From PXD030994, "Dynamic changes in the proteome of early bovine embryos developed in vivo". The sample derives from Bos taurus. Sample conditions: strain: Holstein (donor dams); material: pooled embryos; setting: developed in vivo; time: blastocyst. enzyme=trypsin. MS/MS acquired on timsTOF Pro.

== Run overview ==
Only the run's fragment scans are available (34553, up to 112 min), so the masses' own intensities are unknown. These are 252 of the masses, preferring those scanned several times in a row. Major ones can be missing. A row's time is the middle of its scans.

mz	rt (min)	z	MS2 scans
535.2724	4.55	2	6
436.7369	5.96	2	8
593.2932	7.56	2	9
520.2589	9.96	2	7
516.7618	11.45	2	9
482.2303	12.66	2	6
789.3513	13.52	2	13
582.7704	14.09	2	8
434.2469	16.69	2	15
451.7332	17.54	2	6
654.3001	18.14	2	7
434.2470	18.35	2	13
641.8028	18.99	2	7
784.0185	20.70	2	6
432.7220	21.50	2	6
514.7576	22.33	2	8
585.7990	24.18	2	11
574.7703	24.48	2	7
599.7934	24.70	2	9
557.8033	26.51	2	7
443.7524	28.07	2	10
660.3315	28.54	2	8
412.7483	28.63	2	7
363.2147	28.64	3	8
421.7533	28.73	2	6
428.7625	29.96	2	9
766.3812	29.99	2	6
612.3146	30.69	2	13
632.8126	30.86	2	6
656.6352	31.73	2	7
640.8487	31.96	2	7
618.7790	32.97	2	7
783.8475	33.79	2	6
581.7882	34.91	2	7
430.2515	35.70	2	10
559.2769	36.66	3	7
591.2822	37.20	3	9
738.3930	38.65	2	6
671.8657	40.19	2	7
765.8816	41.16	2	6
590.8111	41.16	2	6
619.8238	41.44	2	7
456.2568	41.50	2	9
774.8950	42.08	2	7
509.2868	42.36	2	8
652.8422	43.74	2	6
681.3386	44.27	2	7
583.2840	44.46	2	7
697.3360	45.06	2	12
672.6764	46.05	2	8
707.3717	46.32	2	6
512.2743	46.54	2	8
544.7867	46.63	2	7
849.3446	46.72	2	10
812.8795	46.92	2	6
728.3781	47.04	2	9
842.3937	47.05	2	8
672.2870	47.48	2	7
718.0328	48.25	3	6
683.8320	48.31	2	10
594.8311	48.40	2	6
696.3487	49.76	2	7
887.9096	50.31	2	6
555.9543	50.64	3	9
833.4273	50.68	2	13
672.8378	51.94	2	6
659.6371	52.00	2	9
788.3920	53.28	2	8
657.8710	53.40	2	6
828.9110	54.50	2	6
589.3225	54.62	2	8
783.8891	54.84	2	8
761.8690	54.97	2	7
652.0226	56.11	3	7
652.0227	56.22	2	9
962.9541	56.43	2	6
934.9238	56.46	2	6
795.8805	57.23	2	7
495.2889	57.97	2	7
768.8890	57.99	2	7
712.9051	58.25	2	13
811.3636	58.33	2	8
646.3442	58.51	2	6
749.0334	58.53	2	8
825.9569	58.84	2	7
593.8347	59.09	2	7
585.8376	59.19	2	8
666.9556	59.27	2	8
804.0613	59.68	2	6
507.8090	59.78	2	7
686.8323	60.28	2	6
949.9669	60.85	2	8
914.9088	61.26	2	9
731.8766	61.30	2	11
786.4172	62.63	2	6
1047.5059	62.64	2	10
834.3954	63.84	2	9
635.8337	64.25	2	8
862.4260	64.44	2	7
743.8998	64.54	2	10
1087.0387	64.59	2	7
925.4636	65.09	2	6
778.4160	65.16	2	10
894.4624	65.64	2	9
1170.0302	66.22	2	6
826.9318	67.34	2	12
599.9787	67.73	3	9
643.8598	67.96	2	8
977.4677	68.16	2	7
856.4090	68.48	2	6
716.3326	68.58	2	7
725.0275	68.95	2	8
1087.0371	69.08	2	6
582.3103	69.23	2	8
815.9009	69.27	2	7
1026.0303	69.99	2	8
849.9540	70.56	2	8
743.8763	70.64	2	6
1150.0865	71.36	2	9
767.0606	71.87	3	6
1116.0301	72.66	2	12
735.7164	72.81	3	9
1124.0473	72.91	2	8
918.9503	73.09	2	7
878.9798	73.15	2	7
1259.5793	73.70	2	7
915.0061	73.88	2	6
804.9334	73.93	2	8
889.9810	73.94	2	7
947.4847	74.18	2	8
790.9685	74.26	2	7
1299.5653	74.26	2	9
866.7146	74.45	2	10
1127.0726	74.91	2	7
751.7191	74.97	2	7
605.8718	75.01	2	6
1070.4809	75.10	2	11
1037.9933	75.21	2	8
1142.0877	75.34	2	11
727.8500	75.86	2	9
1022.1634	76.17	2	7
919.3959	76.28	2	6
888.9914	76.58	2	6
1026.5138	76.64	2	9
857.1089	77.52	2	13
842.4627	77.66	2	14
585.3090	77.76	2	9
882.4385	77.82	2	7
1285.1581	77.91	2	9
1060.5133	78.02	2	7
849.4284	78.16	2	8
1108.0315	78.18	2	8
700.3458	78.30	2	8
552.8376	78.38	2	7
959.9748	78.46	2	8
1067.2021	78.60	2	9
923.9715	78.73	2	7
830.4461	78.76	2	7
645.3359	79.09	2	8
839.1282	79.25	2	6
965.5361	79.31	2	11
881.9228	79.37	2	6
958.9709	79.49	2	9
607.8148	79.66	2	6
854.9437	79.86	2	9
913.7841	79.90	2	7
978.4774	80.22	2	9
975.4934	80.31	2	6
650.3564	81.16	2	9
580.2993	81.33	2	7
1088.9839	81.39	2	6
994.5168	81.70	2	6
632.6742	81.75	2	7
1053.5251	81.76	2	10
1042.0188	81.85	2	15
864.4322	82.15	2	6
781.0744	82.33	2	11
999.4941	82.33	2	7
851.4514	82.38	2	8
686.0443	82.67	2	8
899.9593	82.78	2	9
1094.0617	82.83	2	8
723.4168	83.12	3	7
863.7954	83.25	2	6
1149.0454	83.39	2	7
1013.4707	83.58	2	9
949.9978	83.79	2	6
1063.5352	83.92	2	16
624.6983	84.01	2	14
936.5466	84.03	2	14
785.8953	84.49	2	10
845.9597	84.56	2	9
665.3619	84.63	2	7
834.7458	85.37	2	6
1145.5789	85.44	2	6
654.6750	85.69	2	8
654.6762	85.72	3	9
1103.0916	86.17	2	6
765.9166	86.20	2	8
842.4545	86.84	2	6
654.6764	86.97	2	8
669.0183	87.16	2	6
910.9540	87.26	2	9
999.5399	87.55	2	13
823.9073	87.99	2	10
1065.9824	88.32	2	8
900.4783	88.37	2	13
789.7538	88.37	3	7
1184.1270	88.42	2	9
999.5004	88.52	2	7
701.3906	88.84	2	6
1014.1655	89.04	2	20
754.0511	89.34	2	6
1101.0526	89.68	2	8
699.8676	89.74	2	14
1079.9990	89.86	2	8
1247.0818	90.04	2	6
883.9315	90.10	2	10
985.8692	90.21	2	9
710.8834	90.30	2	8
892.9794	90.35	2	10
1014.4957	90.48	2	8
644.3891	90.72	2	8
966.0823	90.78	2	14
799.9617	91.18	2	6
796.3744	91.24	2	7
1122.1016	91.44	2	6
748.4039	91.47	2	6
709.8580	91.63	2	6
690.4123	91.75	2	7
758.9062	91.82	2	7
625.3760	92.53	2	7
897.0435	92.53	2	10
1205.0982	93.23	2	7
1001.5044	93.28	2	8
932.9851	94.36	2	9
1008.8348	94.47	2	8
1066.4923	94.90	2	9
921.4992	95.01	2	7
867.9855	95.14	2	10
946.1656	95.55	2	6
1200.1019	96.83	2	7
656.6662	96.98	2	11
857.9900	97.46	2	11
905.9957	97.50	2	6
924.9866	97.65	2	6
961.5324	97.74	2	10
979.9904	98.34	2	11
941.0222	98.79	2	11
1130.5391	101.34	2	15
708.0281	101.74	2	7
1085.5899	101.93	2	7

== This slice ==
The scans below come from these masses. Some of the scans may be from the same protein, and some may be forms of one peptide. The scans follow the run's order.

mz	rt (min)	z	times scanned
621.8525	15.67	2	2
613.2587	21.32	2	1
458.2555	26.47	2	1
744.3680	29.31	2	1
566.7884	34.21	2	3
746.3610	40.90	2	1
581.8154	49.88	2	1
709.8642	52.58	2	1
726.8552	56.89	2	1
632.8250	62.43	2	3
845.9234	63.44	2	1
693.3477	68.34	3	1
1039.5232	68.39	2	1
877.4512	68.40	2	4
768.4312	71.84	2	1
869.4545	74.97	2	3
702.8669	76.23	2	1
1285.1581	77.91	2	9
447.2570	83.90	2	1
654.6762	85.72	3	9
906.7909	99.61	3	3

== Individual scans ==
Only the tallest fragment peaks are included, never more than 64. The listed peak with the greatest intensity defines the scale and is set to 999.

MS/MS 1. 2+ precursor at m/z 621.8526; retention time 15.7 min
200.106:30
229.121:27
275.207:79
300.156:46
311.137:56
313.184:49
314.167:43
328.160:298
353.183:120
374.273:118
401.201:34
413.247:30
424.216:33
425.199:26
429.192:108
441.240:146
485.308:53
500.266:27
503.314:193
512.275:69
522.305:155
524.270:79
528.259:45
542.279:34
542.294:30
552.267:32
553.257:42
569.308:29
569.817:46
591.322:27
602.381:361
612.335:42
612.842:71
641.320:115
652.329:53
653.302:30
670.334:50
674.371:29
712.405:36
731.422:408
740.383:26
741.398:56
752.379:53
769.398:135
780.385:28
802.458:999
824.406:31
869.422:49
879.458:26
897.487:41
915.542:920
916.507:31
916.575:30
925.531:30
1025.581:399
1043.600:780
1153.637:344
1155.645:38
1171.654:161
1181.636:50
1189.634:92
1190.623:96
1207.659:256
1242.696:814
Plausible peptides:
  AQQLAEVEVKK 99%
Source protein: Major vault protein (MVP, Q3SYU9)
Peak identities: 802.458 -> y7; 915.542 -> y8; 1242.696 -> parent; 1043.600 -> y9; 731.422 -> y6; 1025.581 -> y9-H2O; 602.381 -> y5; 1153.637 -> y10-H2O; 328.160 -> b3; 503.314 -> y4; 1171.654 -> y10; 522.305 -> y9++; 441.240 -> b4; 374.273 -> y3; 641.320 -> b6; 429.192 -> AEVE internal; 275.207 -> y2; 612.842 -> parent-H2O++; 512.275 -> b5; 311.137 -> b3-NH3; 485.308 -> y4-H2O; 313.184 -> QLA internal; 869.422 -> b8; 314.167 -> LAE internal; 424.216 -> b4-NH3; 413.247 -> a4; 740.383 -> b7

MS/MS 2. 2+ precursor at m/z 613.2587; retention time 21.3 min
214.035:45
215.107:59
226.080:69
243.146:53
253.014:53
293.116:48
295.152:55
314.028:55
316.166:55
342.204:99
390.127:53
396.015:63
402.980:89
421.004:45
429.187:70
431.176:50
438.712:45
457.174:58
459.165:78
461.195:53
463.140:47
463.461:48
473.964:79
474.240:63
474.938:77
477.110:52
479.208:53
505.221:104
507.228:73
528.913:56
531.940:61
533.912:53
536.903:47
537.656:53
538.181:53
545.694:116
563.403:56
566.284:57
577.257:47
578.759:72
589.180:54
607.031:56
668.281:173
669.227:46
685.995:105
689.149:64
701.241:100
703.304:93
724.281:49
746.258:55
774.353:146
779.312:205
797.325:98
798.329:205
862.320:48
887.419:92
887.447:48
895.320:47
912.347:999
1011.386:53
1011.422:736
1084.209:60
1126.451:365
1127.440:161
Plausible peptides:
  VDVDEYDENK 99%
Source protein: a variant or close relative of Actin-related protein 2/3 complex subunit 5 (ARPC5, Q3SYX9)
Peak identities: 912.347 -> y7; 1011.422 -> y8; 1126.451 -> y9; 779.312 -> y6-H2O; 668.281 -> y5; 505.221 -> y4; 797.325 -> y6; 703.304 -> b6-H2O; 429.187 -> b4; 243.146 -> y2-H2O; 895.320 -> y7-NH3

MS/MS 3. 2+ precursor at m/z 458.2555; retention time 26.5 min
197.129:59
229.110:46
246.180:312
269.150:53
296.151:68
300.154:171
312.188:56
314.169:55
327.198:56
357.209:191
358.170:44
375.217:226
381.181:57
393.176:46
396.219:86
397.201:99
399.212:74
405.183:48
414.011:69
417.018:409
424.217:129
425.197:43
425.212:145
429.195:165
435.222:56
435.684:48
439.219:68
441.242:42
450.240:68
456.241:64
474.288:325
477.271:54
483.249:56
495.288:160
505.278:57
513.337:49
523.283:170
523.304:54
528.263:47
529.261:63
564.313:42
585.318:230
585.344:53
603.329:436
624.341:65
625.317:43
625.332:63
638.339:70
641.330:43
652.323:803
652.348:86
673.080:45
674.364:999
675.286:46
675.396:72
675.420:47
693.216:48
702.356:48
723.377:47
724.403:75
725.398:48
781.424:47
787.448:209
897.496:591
Plausible peptides:
  QLAEVEVK 99%
Source protein: Major vault protein (MVP, Q3SYU9)
Peak identities: 674.364 -> y6; 652.323 -> b6-H2O; 603.329 -> y5; 474.288 -> y4; 246.180 -> y2; 585.318 -> y5-H2O; 375.217 -> y3; 787.448 -> y7; 357.209 -> y3-H2O; 300.154 -> AEV internal; 523.283 -> b5-H2O; 429.195 -> AEVE internal; 424.217 -> b4-H2O; 314.169 -> LAE internal; 425.197 -> b4-NH3

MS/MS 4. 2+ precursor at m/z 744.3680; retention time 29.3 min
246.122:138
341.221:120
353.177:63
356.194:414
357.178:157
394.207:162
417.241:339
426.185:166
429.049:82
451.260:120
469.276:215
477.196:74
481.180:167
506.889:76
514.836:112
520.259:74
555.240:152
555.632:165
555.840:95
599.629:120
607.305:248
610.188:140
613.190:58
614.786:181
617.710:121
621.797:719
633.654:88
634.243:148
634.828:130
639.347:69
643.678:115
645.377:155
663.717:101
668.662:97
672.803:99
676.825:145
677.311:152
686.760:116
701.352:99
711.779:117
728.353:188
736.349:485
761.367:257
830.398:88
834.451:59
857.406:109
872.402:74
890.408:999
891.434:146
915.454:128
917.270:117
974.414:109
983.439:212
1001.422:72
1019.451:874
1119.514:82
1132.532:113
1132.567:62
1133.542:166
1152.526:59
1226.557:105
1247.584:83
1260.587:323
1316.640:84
Plausible peptides:
  VQQLEEENTELR 99%
Source protein: Rab11 family-interacting protein 4 (RAB11FIP4, E1BDG6)
Peak identities: 890.408 -> y7; 1019.451 -> y8; 621.797 -> y10-H2O++; 417.241 -> y3; 1260.587 -> y10; 761.367 -> y6; 469.276 -> b4; 451.260 -> b4-H2O; 1132.532 -> y9; 872.402 -> y7-H2O

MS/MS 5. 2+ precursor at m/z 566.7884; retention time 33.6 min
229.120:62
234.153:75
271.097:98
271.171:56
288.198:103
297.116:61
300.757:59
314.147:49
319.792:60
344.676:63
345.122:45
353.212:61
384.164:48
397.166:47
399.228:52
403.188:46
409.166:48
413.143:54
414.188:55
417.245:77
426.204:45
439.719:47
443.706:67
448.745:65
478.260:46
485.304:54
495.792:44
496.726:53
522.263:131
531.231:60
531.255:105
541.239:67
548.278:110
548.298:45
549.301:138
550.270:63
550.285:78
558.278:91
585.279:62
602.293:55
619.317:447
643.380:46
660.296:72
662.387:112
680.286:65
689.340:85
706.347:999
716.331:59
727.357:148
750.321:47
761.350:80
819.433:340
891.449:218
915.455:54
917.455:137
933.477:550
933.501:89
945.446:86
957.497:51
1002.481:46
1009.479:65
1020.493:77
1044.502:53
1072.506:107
Plausible peptides:
  AQNLSAMEIR 99%
Source protein: Isoleucine--tRNA ligase, mitochondrial (IARS2, G3MWG4)
Peak identities: 706.347 -> y6; 933.477 -> y8; 619.317 -> y5; 819.433 -> y7; 522.263 -> y9-H2O++; 548.278 -> y4; 531.255 -> y4-NH3; 288.198 -> y2; 558.278 -> parent-NH3++; 417.245 -> y3; 344.676 -> y6-H2O++; 297.116 -> b3-NH3; 716.331 -> b7; 271.171 -> y2-NH3; 602.293 -> y5-NH3; 915.455 -> y8-H2O; 1044.502 -> y9-NH3; 399.228 -> y3-H2O; 314.147 -> b3
Likely co-fragmented peptide: LENDIAAIM(+15.99)K (2+), giving 549.301 -> y5; 585.279 -> b5; 662.387 -> y6; 727.357 -> b7; 891.449 -> y8; 1020.493 -> y9

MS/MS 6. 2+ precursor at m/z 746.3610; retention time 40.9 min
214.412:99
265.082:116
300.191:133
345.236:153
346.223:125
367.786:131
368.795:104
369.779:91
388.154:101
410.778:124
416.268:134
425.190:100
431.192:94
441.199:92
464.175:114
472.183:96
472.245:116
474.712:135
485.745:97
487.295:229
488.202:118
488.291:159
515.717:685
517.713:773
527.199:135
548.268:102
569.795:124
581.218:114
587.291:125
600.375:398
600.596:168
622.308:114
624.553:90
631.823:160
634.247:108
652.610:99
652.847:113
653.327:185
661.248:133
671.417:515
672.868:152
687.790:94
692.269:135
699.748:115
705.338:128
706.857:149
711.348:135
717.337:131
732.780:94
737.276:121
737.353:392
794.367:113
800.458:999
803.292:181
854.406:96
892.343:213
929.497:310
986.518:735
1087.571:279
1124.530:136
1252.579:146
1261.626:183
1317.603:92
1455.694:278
Plausible peptides:
  ETSSTGEEALAAAVR 99%
Source protein: Nucleolar protein 6 (NOL6, A0AAA9SVI3)
Peak identities: 800.458 -> y8; 986.518 -> y10; 671.417 -> y7; 600.375 -> y6; 737.353 -> parent-H2O++; 929.497 -> y9; 1087.571 -> y11; 487.295 -> y5; 892.343 -> b9; 1261.626 -> y13; 803.292 -> b8-H2O; 692.269 -> b7; 488.202 -> b5-H2O; 622.308 -> y13-H2O++; 1317.603 -> b14

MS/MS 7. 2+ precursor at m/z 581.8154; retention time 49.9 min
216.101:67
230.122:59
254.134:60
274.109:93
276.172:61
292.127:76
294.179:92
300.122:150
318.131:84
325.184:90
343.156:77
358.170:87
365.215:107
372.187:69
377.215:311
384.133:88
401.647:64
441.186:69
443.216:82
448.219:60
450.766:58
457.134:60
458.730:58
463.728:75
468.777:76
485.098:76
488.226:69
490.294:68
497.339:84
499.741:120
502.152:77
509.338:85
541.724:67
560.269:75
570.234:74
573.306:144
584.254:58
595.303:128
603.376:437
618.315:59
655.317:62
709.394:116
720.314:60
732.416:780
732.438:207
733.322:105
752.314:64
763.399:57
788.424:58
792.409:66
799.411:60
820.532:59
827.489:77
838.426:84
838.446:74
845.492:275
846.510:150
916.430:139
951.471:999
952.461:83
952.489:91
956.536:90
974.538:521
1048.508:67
Plausible peptides:
  STEIELLTTR 99%
Source protein: Rab11 family-interacting protein 4 (RAB11FIP4, E1BDG6)
Peak identities: 732.416 -> y6; 974.538 -> y8; 603.376 -> y5; 377.215 -> y3; 845.492 -> y7; 300.122 -> b3-H2O; 573.306 -> parent-NH3++; 956.536 -> y8-H2O; 318.131 -> b3; 827.489 -> y7-H2O; 490.294 -> y4; 655.317 -> b6-H2O; 276.172 -> y2

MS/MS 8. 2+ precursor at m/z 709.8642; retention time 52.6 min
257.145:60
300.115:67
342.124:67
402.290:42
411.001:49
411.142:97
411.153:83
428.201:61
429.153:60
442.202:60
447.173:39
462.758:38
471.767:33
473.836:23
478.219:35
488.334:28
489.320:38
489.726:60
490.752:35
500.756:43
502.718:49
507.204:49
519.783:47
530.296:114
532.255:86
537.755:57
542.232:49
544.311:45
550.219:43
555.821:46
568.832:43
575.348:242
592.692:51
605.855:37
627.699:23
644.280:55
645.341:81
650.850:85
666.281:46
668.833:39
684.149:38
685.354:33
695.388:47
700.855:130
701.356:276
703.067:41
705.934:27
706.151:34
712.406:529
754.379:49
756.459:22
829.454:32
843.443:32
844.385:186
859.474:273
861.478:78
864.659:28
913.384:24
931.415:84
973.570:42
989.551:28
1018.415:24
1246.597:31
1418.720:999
Plausible peptides:
  ETESLFHSSLLR 99%
Source protein: Nucleolar protein 6 (NOL6, A0AAA9SVI3)
Peak identities: 1418.720 -> parent; 712.406 -> y6; 701.356 -> parent-NH3++; 859.474 -> y7; 575.348 -> y5; 844.385 -> b7; 700.855 -> parent-H2O++; 530.296 -> y9++; 931.415 -> b8; 645.341 -> y11++; 342.124 -> b3-H2O; 429.153 -> b4-H2O; 542.232 -> b5-H2O; 695.388 -> y6-NH3; 447.173 -> b4; 913.384 -> b8-H2O

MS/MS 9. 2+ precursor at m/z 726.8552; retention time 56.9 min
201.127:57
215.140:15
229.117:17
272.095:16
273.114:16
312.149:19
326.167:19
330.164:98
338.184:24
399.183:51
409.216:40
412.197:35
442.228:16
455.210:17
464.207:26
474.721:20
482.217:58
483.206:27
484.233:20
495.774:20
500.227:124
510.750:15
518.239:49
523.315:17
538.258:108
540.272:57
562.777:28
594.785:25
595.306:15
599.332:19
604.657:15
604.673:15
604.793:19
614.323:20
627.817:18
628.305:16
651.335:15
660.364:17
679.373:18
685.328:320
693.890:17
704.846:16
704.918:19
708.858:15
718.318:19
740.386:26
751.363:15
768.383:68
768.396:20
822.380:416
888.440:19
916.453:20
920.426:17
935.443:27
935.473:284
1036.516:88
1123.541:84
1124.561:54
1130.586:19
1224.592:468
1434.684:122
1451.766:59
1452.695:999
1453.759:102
Plausible peptides:
  DITSTIHFEAYR 99%
Source protein: Septin 9 (SEPTIN9, A0A3Q1MB56)
Peak identities: 1452.695 -> parent; 1224.592 -> y10; 822.380 -> y6; 685.328 -> y5; 935.473 -> y7; 500.227 -> b5-H2O; 538.258 -> y4; 330.164 -> b3; 1036.516 -> y8; 1123.541 -> y9; 768.383 -> b7; 201.127 -> a2; 399.183 -> b4-H2O; 518.239 -> b5; 409.216 -> y3; 740.386 -> a7; 338.184 -> y2; 312.149 -> b3-H2O; 229.117 -> b2; 215.140 -> IT internal

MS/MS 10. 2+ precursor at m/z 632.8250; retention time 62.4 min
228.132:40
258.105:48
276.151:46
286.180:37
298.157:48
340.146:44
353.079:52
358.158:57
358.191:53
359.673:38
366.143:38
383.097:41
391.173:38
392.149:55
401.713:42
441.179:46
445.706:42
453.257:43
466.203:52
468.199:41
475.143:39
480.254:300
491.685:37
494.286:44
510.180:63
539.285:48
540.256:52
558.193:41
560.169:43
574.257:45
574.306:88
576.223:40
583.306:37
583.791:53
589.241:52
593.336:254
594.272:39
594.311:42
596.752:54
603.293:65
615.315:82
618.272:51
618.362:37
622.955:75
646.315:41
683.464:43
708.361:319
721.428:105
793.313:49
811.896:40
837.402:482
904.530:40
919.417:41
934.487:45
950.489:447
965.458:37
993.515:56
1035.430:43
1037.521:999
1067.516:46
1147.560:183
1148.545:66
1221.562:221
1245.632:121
Plausible peptides:
  VQSLEDLTGFR 99%
Source protein: Marker of proliferation Ki-67 (MKI67, E1BPD7)
Peak identities: 1037.521 -> y9; 837.402 -> y7; 950.489 -> y8; 708.361 -> y6; 480.254 -> y4; 593.336 -> y5; 1147.560 -> y10-H2O; 1148.545 -> y10-NH3; 358.158 -> LED internal; 540.256 -> b5-NH3; 539.285 -> b5-H2O; 340.146 -> LED-H2O internal; 228.132 -> b2

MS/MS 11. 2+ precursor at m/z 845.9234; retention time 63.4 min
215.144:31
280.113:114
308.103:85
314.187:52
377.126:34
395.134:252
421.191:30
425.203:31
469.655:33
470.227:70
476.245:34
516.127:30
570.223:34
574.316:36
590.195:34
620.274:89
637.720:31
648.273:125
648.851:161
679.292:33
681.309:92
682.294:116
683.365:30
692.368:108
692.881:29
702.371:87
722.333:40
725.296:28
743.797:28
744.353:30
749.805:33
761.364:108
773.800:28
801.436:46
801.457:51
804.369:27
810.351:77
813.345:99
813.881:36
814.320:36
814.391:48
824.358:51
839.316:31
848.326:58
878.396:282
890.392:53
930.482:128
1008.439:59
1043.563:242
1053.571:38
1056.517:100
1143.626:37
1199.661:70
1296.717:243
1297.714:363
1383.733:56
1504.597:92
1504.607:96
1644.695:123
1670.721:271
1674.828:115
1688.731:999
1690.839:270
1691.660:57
Plausible peptides:
  C(+57.02)FSPGVIEVQEIQGK 99%
Source protein: DNA-directed RNA polymerases I and III subunit RPAC1 (POLR1C, Q32L22)
Peak identities: 1297.714 -> y12 13C; 1690.839 -> parent; 395.134 -> b3; 1296.717 -> y12; 1043.563 -> y9; 648.851 -> y12++; 930.482 -> y8; 648.273 -> b6; 280.113 -> a2; 761.364 -> b7; 692.368 -> y13++; 702.371 -> y6; 308.103 -> b2; 1199.661 -> y11; 1383.733 -> y13; 890.392 -> b8; 801.436 -> y7; 574.316 -> y5; 377.126 -> b3-H2O; 683.365 -> y13-H2O++

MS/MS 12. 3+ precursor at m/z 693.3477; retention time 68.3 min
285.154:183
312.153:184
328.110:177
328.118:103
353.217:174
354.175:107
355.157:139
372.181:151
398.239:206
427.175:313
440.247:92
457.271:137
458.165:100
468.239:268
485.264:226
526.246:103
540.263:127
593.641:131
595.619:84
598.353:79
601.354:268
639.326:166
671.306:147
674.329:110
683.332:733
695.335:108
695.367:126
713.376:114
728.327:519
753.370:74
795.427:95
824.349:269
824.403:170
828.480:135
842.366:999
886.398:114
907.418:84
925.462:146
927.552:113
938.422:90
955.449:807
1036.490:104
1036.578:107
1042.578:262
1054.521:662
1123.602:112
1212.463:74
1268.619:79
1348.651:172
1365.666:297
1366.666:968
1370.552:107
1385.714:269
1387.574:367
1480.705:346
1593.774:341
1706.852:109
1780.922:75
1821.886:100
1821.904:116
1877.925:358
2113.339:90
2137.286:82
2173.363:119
Plausible peptides:
  SLGNIIDPDVVINGGQDHSK 99%
Source protein: Isoleucine--tRNA ligase, mitochondrial (IARS2, G3MWG4)
Peak identities: 842.366 -> y8; 955.449 -> y9; 683.332 -> y13++; 1054.521 -> y10; 728.327 -> y7; 1877.925 -> y18; 1480.705 -> y14; 1593.774 -> y15; 1365.666 -> y13; 824.349 -> y8-H2O; 468.239 -> b5-NH3; 485.264 -> b5; 398.239 -> LGNI internal; 312.153 -> PDV internal; 285.154 -> LGN internal; 328.110 -> DPD internal; 1348.651 -> y13-NH3; 372.181 -> b4; 671.306 -> y6; 925.462 -> b9; 355.157 -> b4-NH3; 457.271 -> a5; 695.367 -> b7-H2O; 713.376 -> b7; 1123.602 -> b11; 674.329 -> y13-H2O++; 1706.852 -> y16; 354.175 -> b4-H2O; 1036.490 -> y10-H2O; 938.422 -> y9-NH3; 1268.619 -> y12; 598.353 -> b6

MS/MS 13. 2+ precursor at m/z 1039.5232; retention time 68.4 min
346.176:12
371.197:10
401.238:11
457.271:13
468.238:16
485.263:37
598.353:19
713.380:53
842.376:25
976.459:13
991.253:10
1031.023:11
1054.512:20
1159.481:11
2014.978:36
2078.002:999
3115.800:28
Same neutral mass as scan 12, at another charge and at about the same time. Shared peaks include that scan's b5, b6, b7, y8 and y10.
Plausible peptides:
  SLGNIIDPDVVINGGQDHSK 90%
Source protein: Isoleucine--tRNA ligase, mitochondrial (IARS2, G3MWG4)
Peak identities: 713.380 -> b7; 485.263 -> b5; 842.376 -> y8; 1054.512 -> y10; 598.353 -> b6; 468.238 -> b5-NH3; 457.271 -> a5; 1031.023 -> parent-NH3++; 371.197 -> y3

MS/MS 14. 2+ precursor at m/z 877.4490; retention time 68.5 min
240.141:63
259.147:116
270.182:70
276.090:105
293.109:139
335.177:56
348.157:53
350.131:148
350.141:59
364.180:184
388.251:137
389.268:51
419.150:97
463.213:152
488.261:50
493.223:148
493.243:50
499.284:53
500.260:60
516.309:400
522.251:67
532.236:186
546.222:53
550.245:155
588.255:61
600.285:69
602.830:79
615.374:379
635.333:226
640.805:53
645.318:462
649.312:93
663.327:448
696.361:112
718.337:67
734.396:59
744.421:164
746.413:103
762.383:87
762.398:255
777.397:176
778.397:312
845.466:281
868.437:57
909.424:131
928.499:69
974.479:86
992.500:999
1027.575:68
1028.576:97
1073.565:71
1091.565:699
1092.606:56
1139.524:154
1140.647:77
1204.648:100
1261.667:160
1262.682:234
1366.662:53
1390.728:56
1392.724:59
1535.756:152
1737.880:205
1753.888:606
Plausible peptides:
  SLYEGLVM(+15.99)TEVQIQK 99%
Source protein: GrpE protein homolog 1, mitochondrial (GRPEL1, Q3SZC1)
Peak identities: 992.500 -> y8; 1091.565 -> y9; 1753.888 -> parent; 645.318 -> b6-H2O; 663.327 -> b6; 516.309 -> y4; 615.374 -> y5; 845.466 -> y7; 762.398 -> b7; 635.333 -> a6; 532.236 -> b5-H2O; 364.180 -> b3; 777.397 -> y13++; 744.421 -> y6; 1261.667 -> y11; 550.245 -> b5; 1139.524 -> b10; 463.213 -> LYEG internal; 1535.756 -> y13-H2O; 493.223 -> b4; 350.131 -> YEG internal; 293.109 -> YE internal; 388.251 -> y3; 909.424 -> b8; 1204.648 -> y10; 974.479 -> y8-H2O; 602.830 -> y10++; 1140.647 -> y10-CH4SO; 1073.565 -> y9-H2O; 928.499 -> y8-CH4SO; 522.251 -> a5; 734.396 -> a7; 868.437 -> parent-H2O++; 1390.728 -> y12; 499.284 -> y4-NH3; 1366.662 -> b12; 348.157 -> VM(+15.99)T internal

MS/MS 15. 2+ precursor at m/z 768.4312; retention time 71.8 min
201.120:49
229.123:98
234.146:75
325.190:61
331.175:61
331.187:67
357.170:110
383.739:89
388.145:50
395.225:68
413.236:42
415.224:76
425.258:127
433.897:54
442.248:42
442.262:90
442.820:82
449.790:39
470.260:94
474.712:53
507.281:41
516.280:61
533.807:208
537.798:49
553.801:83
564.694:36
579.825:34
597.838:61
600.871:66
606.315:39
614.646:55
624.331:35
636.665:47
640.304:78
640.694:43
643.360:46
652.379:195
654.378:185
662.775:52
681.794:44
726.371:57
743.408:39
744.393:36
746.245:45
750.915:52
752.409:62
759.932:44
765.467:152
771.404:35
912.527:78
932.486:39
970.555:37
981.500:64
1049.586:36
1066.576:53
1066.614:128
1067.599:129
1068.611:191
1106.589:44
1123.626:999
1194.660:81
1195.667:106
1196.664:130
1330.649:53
Plausible peptides:
  VEIAGPGFINIHLR 99%
Source protein: Arginine--tRNA ligase, cytoplasmic (RARS1, A7YW98)
Peak identities: 1123.626 -> y10; 533.807 -> y9++; 652.379 -> y5; 654.378 -> y12++; 765.467 -> y6; 1196.664 -> y11 13C2; 1066.614 -> y9; 425.258 -> y3; 1195.667 -> y11 13C; 470.260 -> b5; 442.262 -> a5; 553.801 -> y10-NH3++; 1194.660 -> y11; 912.527 -> y7; 395.225 -> b4-H2O; 981.500 -> b10-NH3; 597.838 -> y11++; 201.120 -> a2; 759.932 -> parent-NH3++; 1106.589 -> y10-NH3; 413.236 -> b4; 606.315 -> b7-H2O; 743.408 -> a8; 1049.586 -> y9-NH3; 624.331 -> b7; 771.404 -> b8

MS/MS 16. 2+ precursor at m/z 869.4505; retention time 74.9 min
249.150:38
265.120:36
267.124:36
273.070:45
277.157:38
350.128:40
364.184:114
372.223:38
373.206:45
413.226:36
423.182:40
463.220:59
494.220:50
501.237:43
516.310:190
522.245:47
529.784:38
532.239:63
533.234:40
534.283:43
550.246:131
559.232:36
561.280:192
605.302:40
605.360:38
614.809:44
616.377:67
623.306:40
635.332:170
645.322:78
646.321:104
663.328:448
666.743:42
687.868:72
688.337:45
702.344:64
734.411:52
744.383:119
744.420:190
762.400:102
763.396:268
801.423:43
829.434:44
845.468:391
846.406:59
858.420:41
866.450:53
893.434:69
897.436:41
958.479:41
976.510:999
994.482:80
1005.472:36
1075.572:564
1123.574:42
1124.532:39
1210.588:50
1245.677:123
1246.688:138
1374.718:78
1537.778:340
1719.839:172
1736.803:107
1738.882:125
Against scan 14, this peptide measures about 16.00 Da lighter. The peaks in common include that scan's b3, b5, b6, b7, y4, y6 and y7. Shifted by that mass: scan 14's b8 to 893.434, y8 to 976.510, y9 to 1075.572, y11 to 1245.677, y12 to 1374.718.
Plausible peptides:
  SLYEGLVMTEVQIQK 99%
Source protein: GrpE protein homolog 1, mitochondrial (GRPEL1, Q3SZC1)
Peak identities: 976.510 -> y8; 1075.572 -> y9; 663.328 -> b6; 845.468 -> y7; 1537.778 -> y13; 744.420 -> y6; 516.310 -> y4; 635.332 -> a6; 1246.688 -> y11 13C; 550.246 -> b5; 1245.677 -> y11; 744.383 -> b7-H2O; 364.184 -> b3; 762.400 -> b7; 994.482 -> b9; 645.322 -> b6-H2O; 1374.718 -> y12; 687.868 -> y12++; 893.434 -> b8; 532.239 -> b5-H2O

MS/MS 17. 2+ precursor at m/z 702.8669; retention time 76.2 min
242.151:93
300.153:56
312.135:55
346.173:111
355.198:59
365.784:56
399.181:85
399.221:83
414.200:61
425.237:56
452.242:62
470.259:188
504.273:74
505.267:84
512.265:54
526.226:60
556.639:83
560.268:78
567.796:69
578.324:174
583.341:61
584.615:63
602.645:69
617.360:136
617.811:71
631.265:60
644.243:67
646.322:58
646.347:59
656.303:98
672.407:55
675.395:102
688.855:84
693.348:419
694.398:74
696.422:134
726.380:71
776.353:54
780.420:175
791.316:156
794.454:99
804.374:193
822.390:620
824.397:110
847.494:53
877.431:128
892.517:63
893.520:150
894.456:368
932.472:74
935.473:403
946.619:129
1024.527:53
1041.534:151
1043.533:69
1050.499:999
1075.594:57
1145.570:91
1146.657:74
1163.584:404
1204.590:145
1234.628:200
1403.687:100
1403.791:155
Plausible peptides:
  GLALDLEDGNFIK 99%
Source protein: 5'-nucleotidase domain-containing protein 1 (NT5DC1, Q2TBU5)
Peak identities: 1050.499 -> y9; 822.390 -> y7; 693.348 -> y6; 1163.584 -> y10; 935.473 -> y8; 1234.628 -> y11; 804.374 -> y7-H2O; 470.259 -> b5; 578.324 -> y5; 242.151 -> b3; 1145.570 -> y10-H2O; 504.273 -> y4-NH3; 617.811 -> y11++; 452.242 -> b5-H2O; 583.341 -> b6; 300.153 -> ALD internal
Likely co-fragmented peptide: VTYFNYLSELR (2+), giving 617.360 -> y5; 780.420 -> y6; 894.456 -> y7; 1041.534 -> y8; 1204.590 -> y9

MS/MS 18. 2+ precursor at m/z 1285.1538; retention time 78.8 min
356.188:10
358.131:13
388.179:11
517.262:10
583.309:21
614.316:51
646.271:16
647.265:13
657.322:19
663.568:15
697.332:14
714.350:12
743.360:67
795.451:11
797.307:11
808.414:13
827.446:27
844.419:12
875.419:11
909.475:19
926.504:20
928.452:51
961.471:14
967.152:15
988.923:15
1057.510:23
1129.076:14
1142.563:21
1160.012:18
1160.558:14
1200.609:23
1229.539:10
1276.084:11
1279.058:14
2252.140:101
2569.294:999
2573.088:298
Plausible peptides:
  AVFPQNGLVVSSVDVQSVEPVDQR 90%
Source protein: Major vault protein (MVP, Q3SYU9)
Peak identities: 2569.294 -> parent; 2252.140 -> y21; 743.360 -> y6; 614.316 -> y5; 827.446 -> b8; 1057.510 -> y9; 926.504 -> b9; 909.475 -> b9-NH3; 657.322 -> b6; 697.332 -> b7-NH3; 714.350 -> b7; 517.262 -> y4

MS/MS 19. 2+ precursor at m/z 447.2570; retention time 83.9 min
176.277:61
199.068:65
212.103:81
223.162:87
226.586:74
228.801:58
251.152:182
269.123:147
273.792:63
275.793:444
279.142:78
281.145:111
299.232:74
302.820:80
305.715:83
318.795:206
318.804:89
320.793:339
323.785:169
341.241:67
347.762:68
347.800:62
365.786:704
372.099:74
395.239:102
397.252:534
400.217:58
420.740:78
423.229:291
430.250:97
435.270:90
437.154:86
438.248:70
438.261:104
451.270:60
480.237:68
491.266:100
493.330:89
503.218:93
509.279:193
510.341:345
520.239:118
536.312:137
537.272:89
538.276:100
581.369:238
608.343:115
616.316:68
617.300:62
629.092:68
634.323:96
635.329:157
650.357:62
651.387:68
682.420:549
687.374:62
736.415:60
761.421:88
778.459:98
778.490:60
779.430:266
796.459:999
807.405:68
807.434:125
Plausible peptides:
  PNTALHLK 90%
Source protein: Major vault protein (MVP, Q3SYU9)
Peak identities: 796.459 -> y7; 682.420 -> y6; 397.252 -> y3; 510.341 -> y4; 423.229 -> TALH internal; 779.430 -> y7-NH3; 581.369 -> y5; 438.261 -> parent-H2O++; 778.459 -> y7-H2O; 634.323 -> b6; 435.270 -> ALHL internal; 212.103 -> b2; 480.237 -> b5-NH3; 616.316 -> b6-H2O; 617.300 -> b6-NH3; 400.217 -> NTAL internal

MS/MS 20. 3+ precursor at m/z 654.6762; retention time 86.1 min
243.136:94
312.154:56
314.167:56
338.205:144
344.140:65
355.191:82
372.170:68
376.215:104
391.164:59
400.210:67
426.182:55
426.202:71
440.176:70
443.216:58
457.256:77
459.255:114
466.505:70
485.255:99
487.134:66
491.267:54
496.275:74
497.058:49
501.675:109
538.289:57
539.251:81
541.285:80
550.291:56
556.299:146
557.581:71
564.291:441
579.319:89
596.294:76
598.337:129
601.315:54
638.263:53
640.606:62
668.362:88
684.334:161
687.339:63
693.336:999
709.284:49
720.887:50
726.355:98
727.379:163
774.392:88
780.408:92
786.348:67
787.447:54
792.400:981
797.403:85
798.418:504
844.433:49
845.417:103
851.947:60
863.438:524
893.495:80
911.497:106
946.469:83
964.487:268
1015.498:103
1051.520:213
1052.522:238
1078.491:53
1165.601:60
Plausible peptides:
  ELLELEALSTAVESTGTAK 99%
Source protein: Major vault protein (MVP, Q3SYU9)
Peak identities: 693.336 -> y7; 792.400 -> y8; 863.438 -> y9; 798.418 -> b7; 564.291 -> y6; 964.487 -> y10; 1052.522 -> y11 13C; 1051.520 -> y11; 727.379 -> b6; 338.205 -> b3-H2O; 598.337 -> b5; 459.255 -> y5-H2O; 911.497 -> b8; 376.215 -> y4; 845.417 -> y9-H2O; 485.255 -> b4; 243.136 -> b2; 780.408 -> b7-H2O; 774.392 -> y8-H2O; 946.469 -> y10-H2O; 893.495 -> b8-H2O; 372.170 -> ELE internal; 314.167 -> LEA internal

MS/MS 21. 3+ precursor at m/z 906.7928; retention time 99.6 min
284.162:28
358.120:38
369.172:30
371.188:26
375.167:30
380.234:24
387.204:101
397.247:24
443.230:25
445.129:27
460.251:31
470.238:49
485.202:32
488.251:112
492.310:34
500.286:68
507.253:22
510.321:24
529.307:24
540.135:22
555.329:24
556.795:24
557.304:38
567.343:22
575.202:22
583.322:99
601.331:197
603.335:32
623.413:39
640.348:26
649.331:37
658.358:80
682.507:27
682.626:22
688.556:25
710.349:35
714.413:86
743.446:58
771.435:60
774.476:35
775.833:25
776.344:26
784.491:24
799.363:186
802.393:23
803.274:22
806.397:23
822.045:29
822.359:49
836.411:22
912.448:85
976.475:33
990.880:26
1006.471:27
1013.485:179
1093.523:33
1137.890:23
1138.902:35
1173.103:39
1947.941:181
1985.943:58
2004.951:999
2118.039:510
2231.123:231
Plausible peptides:
  TLC(+57.02)LLLGPDFFTDVITIETADHAR 90%
Source protein: Major vault protein (MVP, Q3SYU9)
Peak identities: 2004.951 -> y18; 2118.039 -> y19; 2231.123 -> y20; 601.331 -> b5; 799.363 -> y7; 1947.941 -> y17; 1013.485 -> y9; 488.251 -> b4; 387.204 -> LC(+57.02)L internal; 583.322 -> b5-H2O; 714.413 -> b6; 912.448 -> y8; 500.286 -> LC(+57.02)LL internal; 771.435 -> b7; 743.446 -> a7; 470.238 -> b4-H2O; 375.167 -> b3; 507.253 -> y9++

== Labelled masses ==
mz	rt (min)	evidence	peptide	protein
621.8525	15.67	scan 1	AQQLAEVEVKK	MVP
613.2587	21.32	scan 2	VDVDEYDENK	a variant or close relative of ARPC5
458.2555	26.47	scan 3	QLAEVEVK	MVP
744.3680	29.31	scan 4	VQQLEEENTELR	RAB11FIP4
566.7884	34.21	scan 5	AQNLSAMEIR	IARS2
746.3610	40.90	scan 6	ETSSTGEEALAAAVR	NOL6
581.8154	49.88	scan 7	STEIELLTTR	RAB11FIP4
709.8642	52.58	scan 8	ETESLFHSSLLR	NOL6
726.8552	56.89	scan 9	DITSTIHFEAYR	SEPTIN9
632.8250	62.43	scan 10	VQSLEDLTGFR	MKI67
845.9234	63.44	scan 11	C(+57.02)FSPGVIEVQEIQGK	POLR1C
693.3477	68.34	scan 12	SLGNIIDPDVVINGGQDHSK	IARS2
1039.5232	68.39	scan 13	SLGNIIDPDVVINGGQDHSK	IARS2
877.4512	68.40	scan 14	SLYEGLVM(+15.99)TEVQIQK	GRPEL1
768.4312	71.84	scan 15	VEIAGPGFINIHLR	RARS1
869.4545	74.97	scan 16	SLYEGLVMTEVQIQK	GRPEL1
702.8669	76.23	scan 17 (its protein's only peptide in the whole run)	GLALDLEDGNFIK	NT5DC1 (rests on one peptide)
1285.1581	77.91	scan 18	AVFPQNGLVVSSVDVQSVEPVDQR	MVP
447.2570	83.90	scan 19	PNTALHLK	MVP
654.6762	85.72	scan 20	ELLELEALSTAVESTGTAK	MVP
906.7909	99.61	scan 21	TLC(+57.02)LLLGPDFFTDVITIETADHAR	MVP

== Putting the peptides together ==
- Scans 1, 3, 18, 19, 20 and 21: 6 peptides of Major vault protein (MVP, Q3SYU9). These scans cover residues 117-124, 513-536, 626-649, 705-723 and 784-794 of its 890 residues.
- Scans 4 and 7: 2 peptides of Rab11 family-interacting protein 4 (RAB11FIP4, E1BDG6). These scans cover residues 416-437 of its 637 residues.
- Scans 5, 12 and 13: 2 peptides of Isoleucine--tRNA ligase, mitochondrial (IARS2, G3MWG4). These scans cover residues 172-181 and 668-687 of its 1012 residues.
- Scans 6 and 8: 2 peptides of Nucleolar protein 6 (NOL6, A0AAA9SVI3). These scans cover residues 113-124 and 689-703 of its 1185 residues.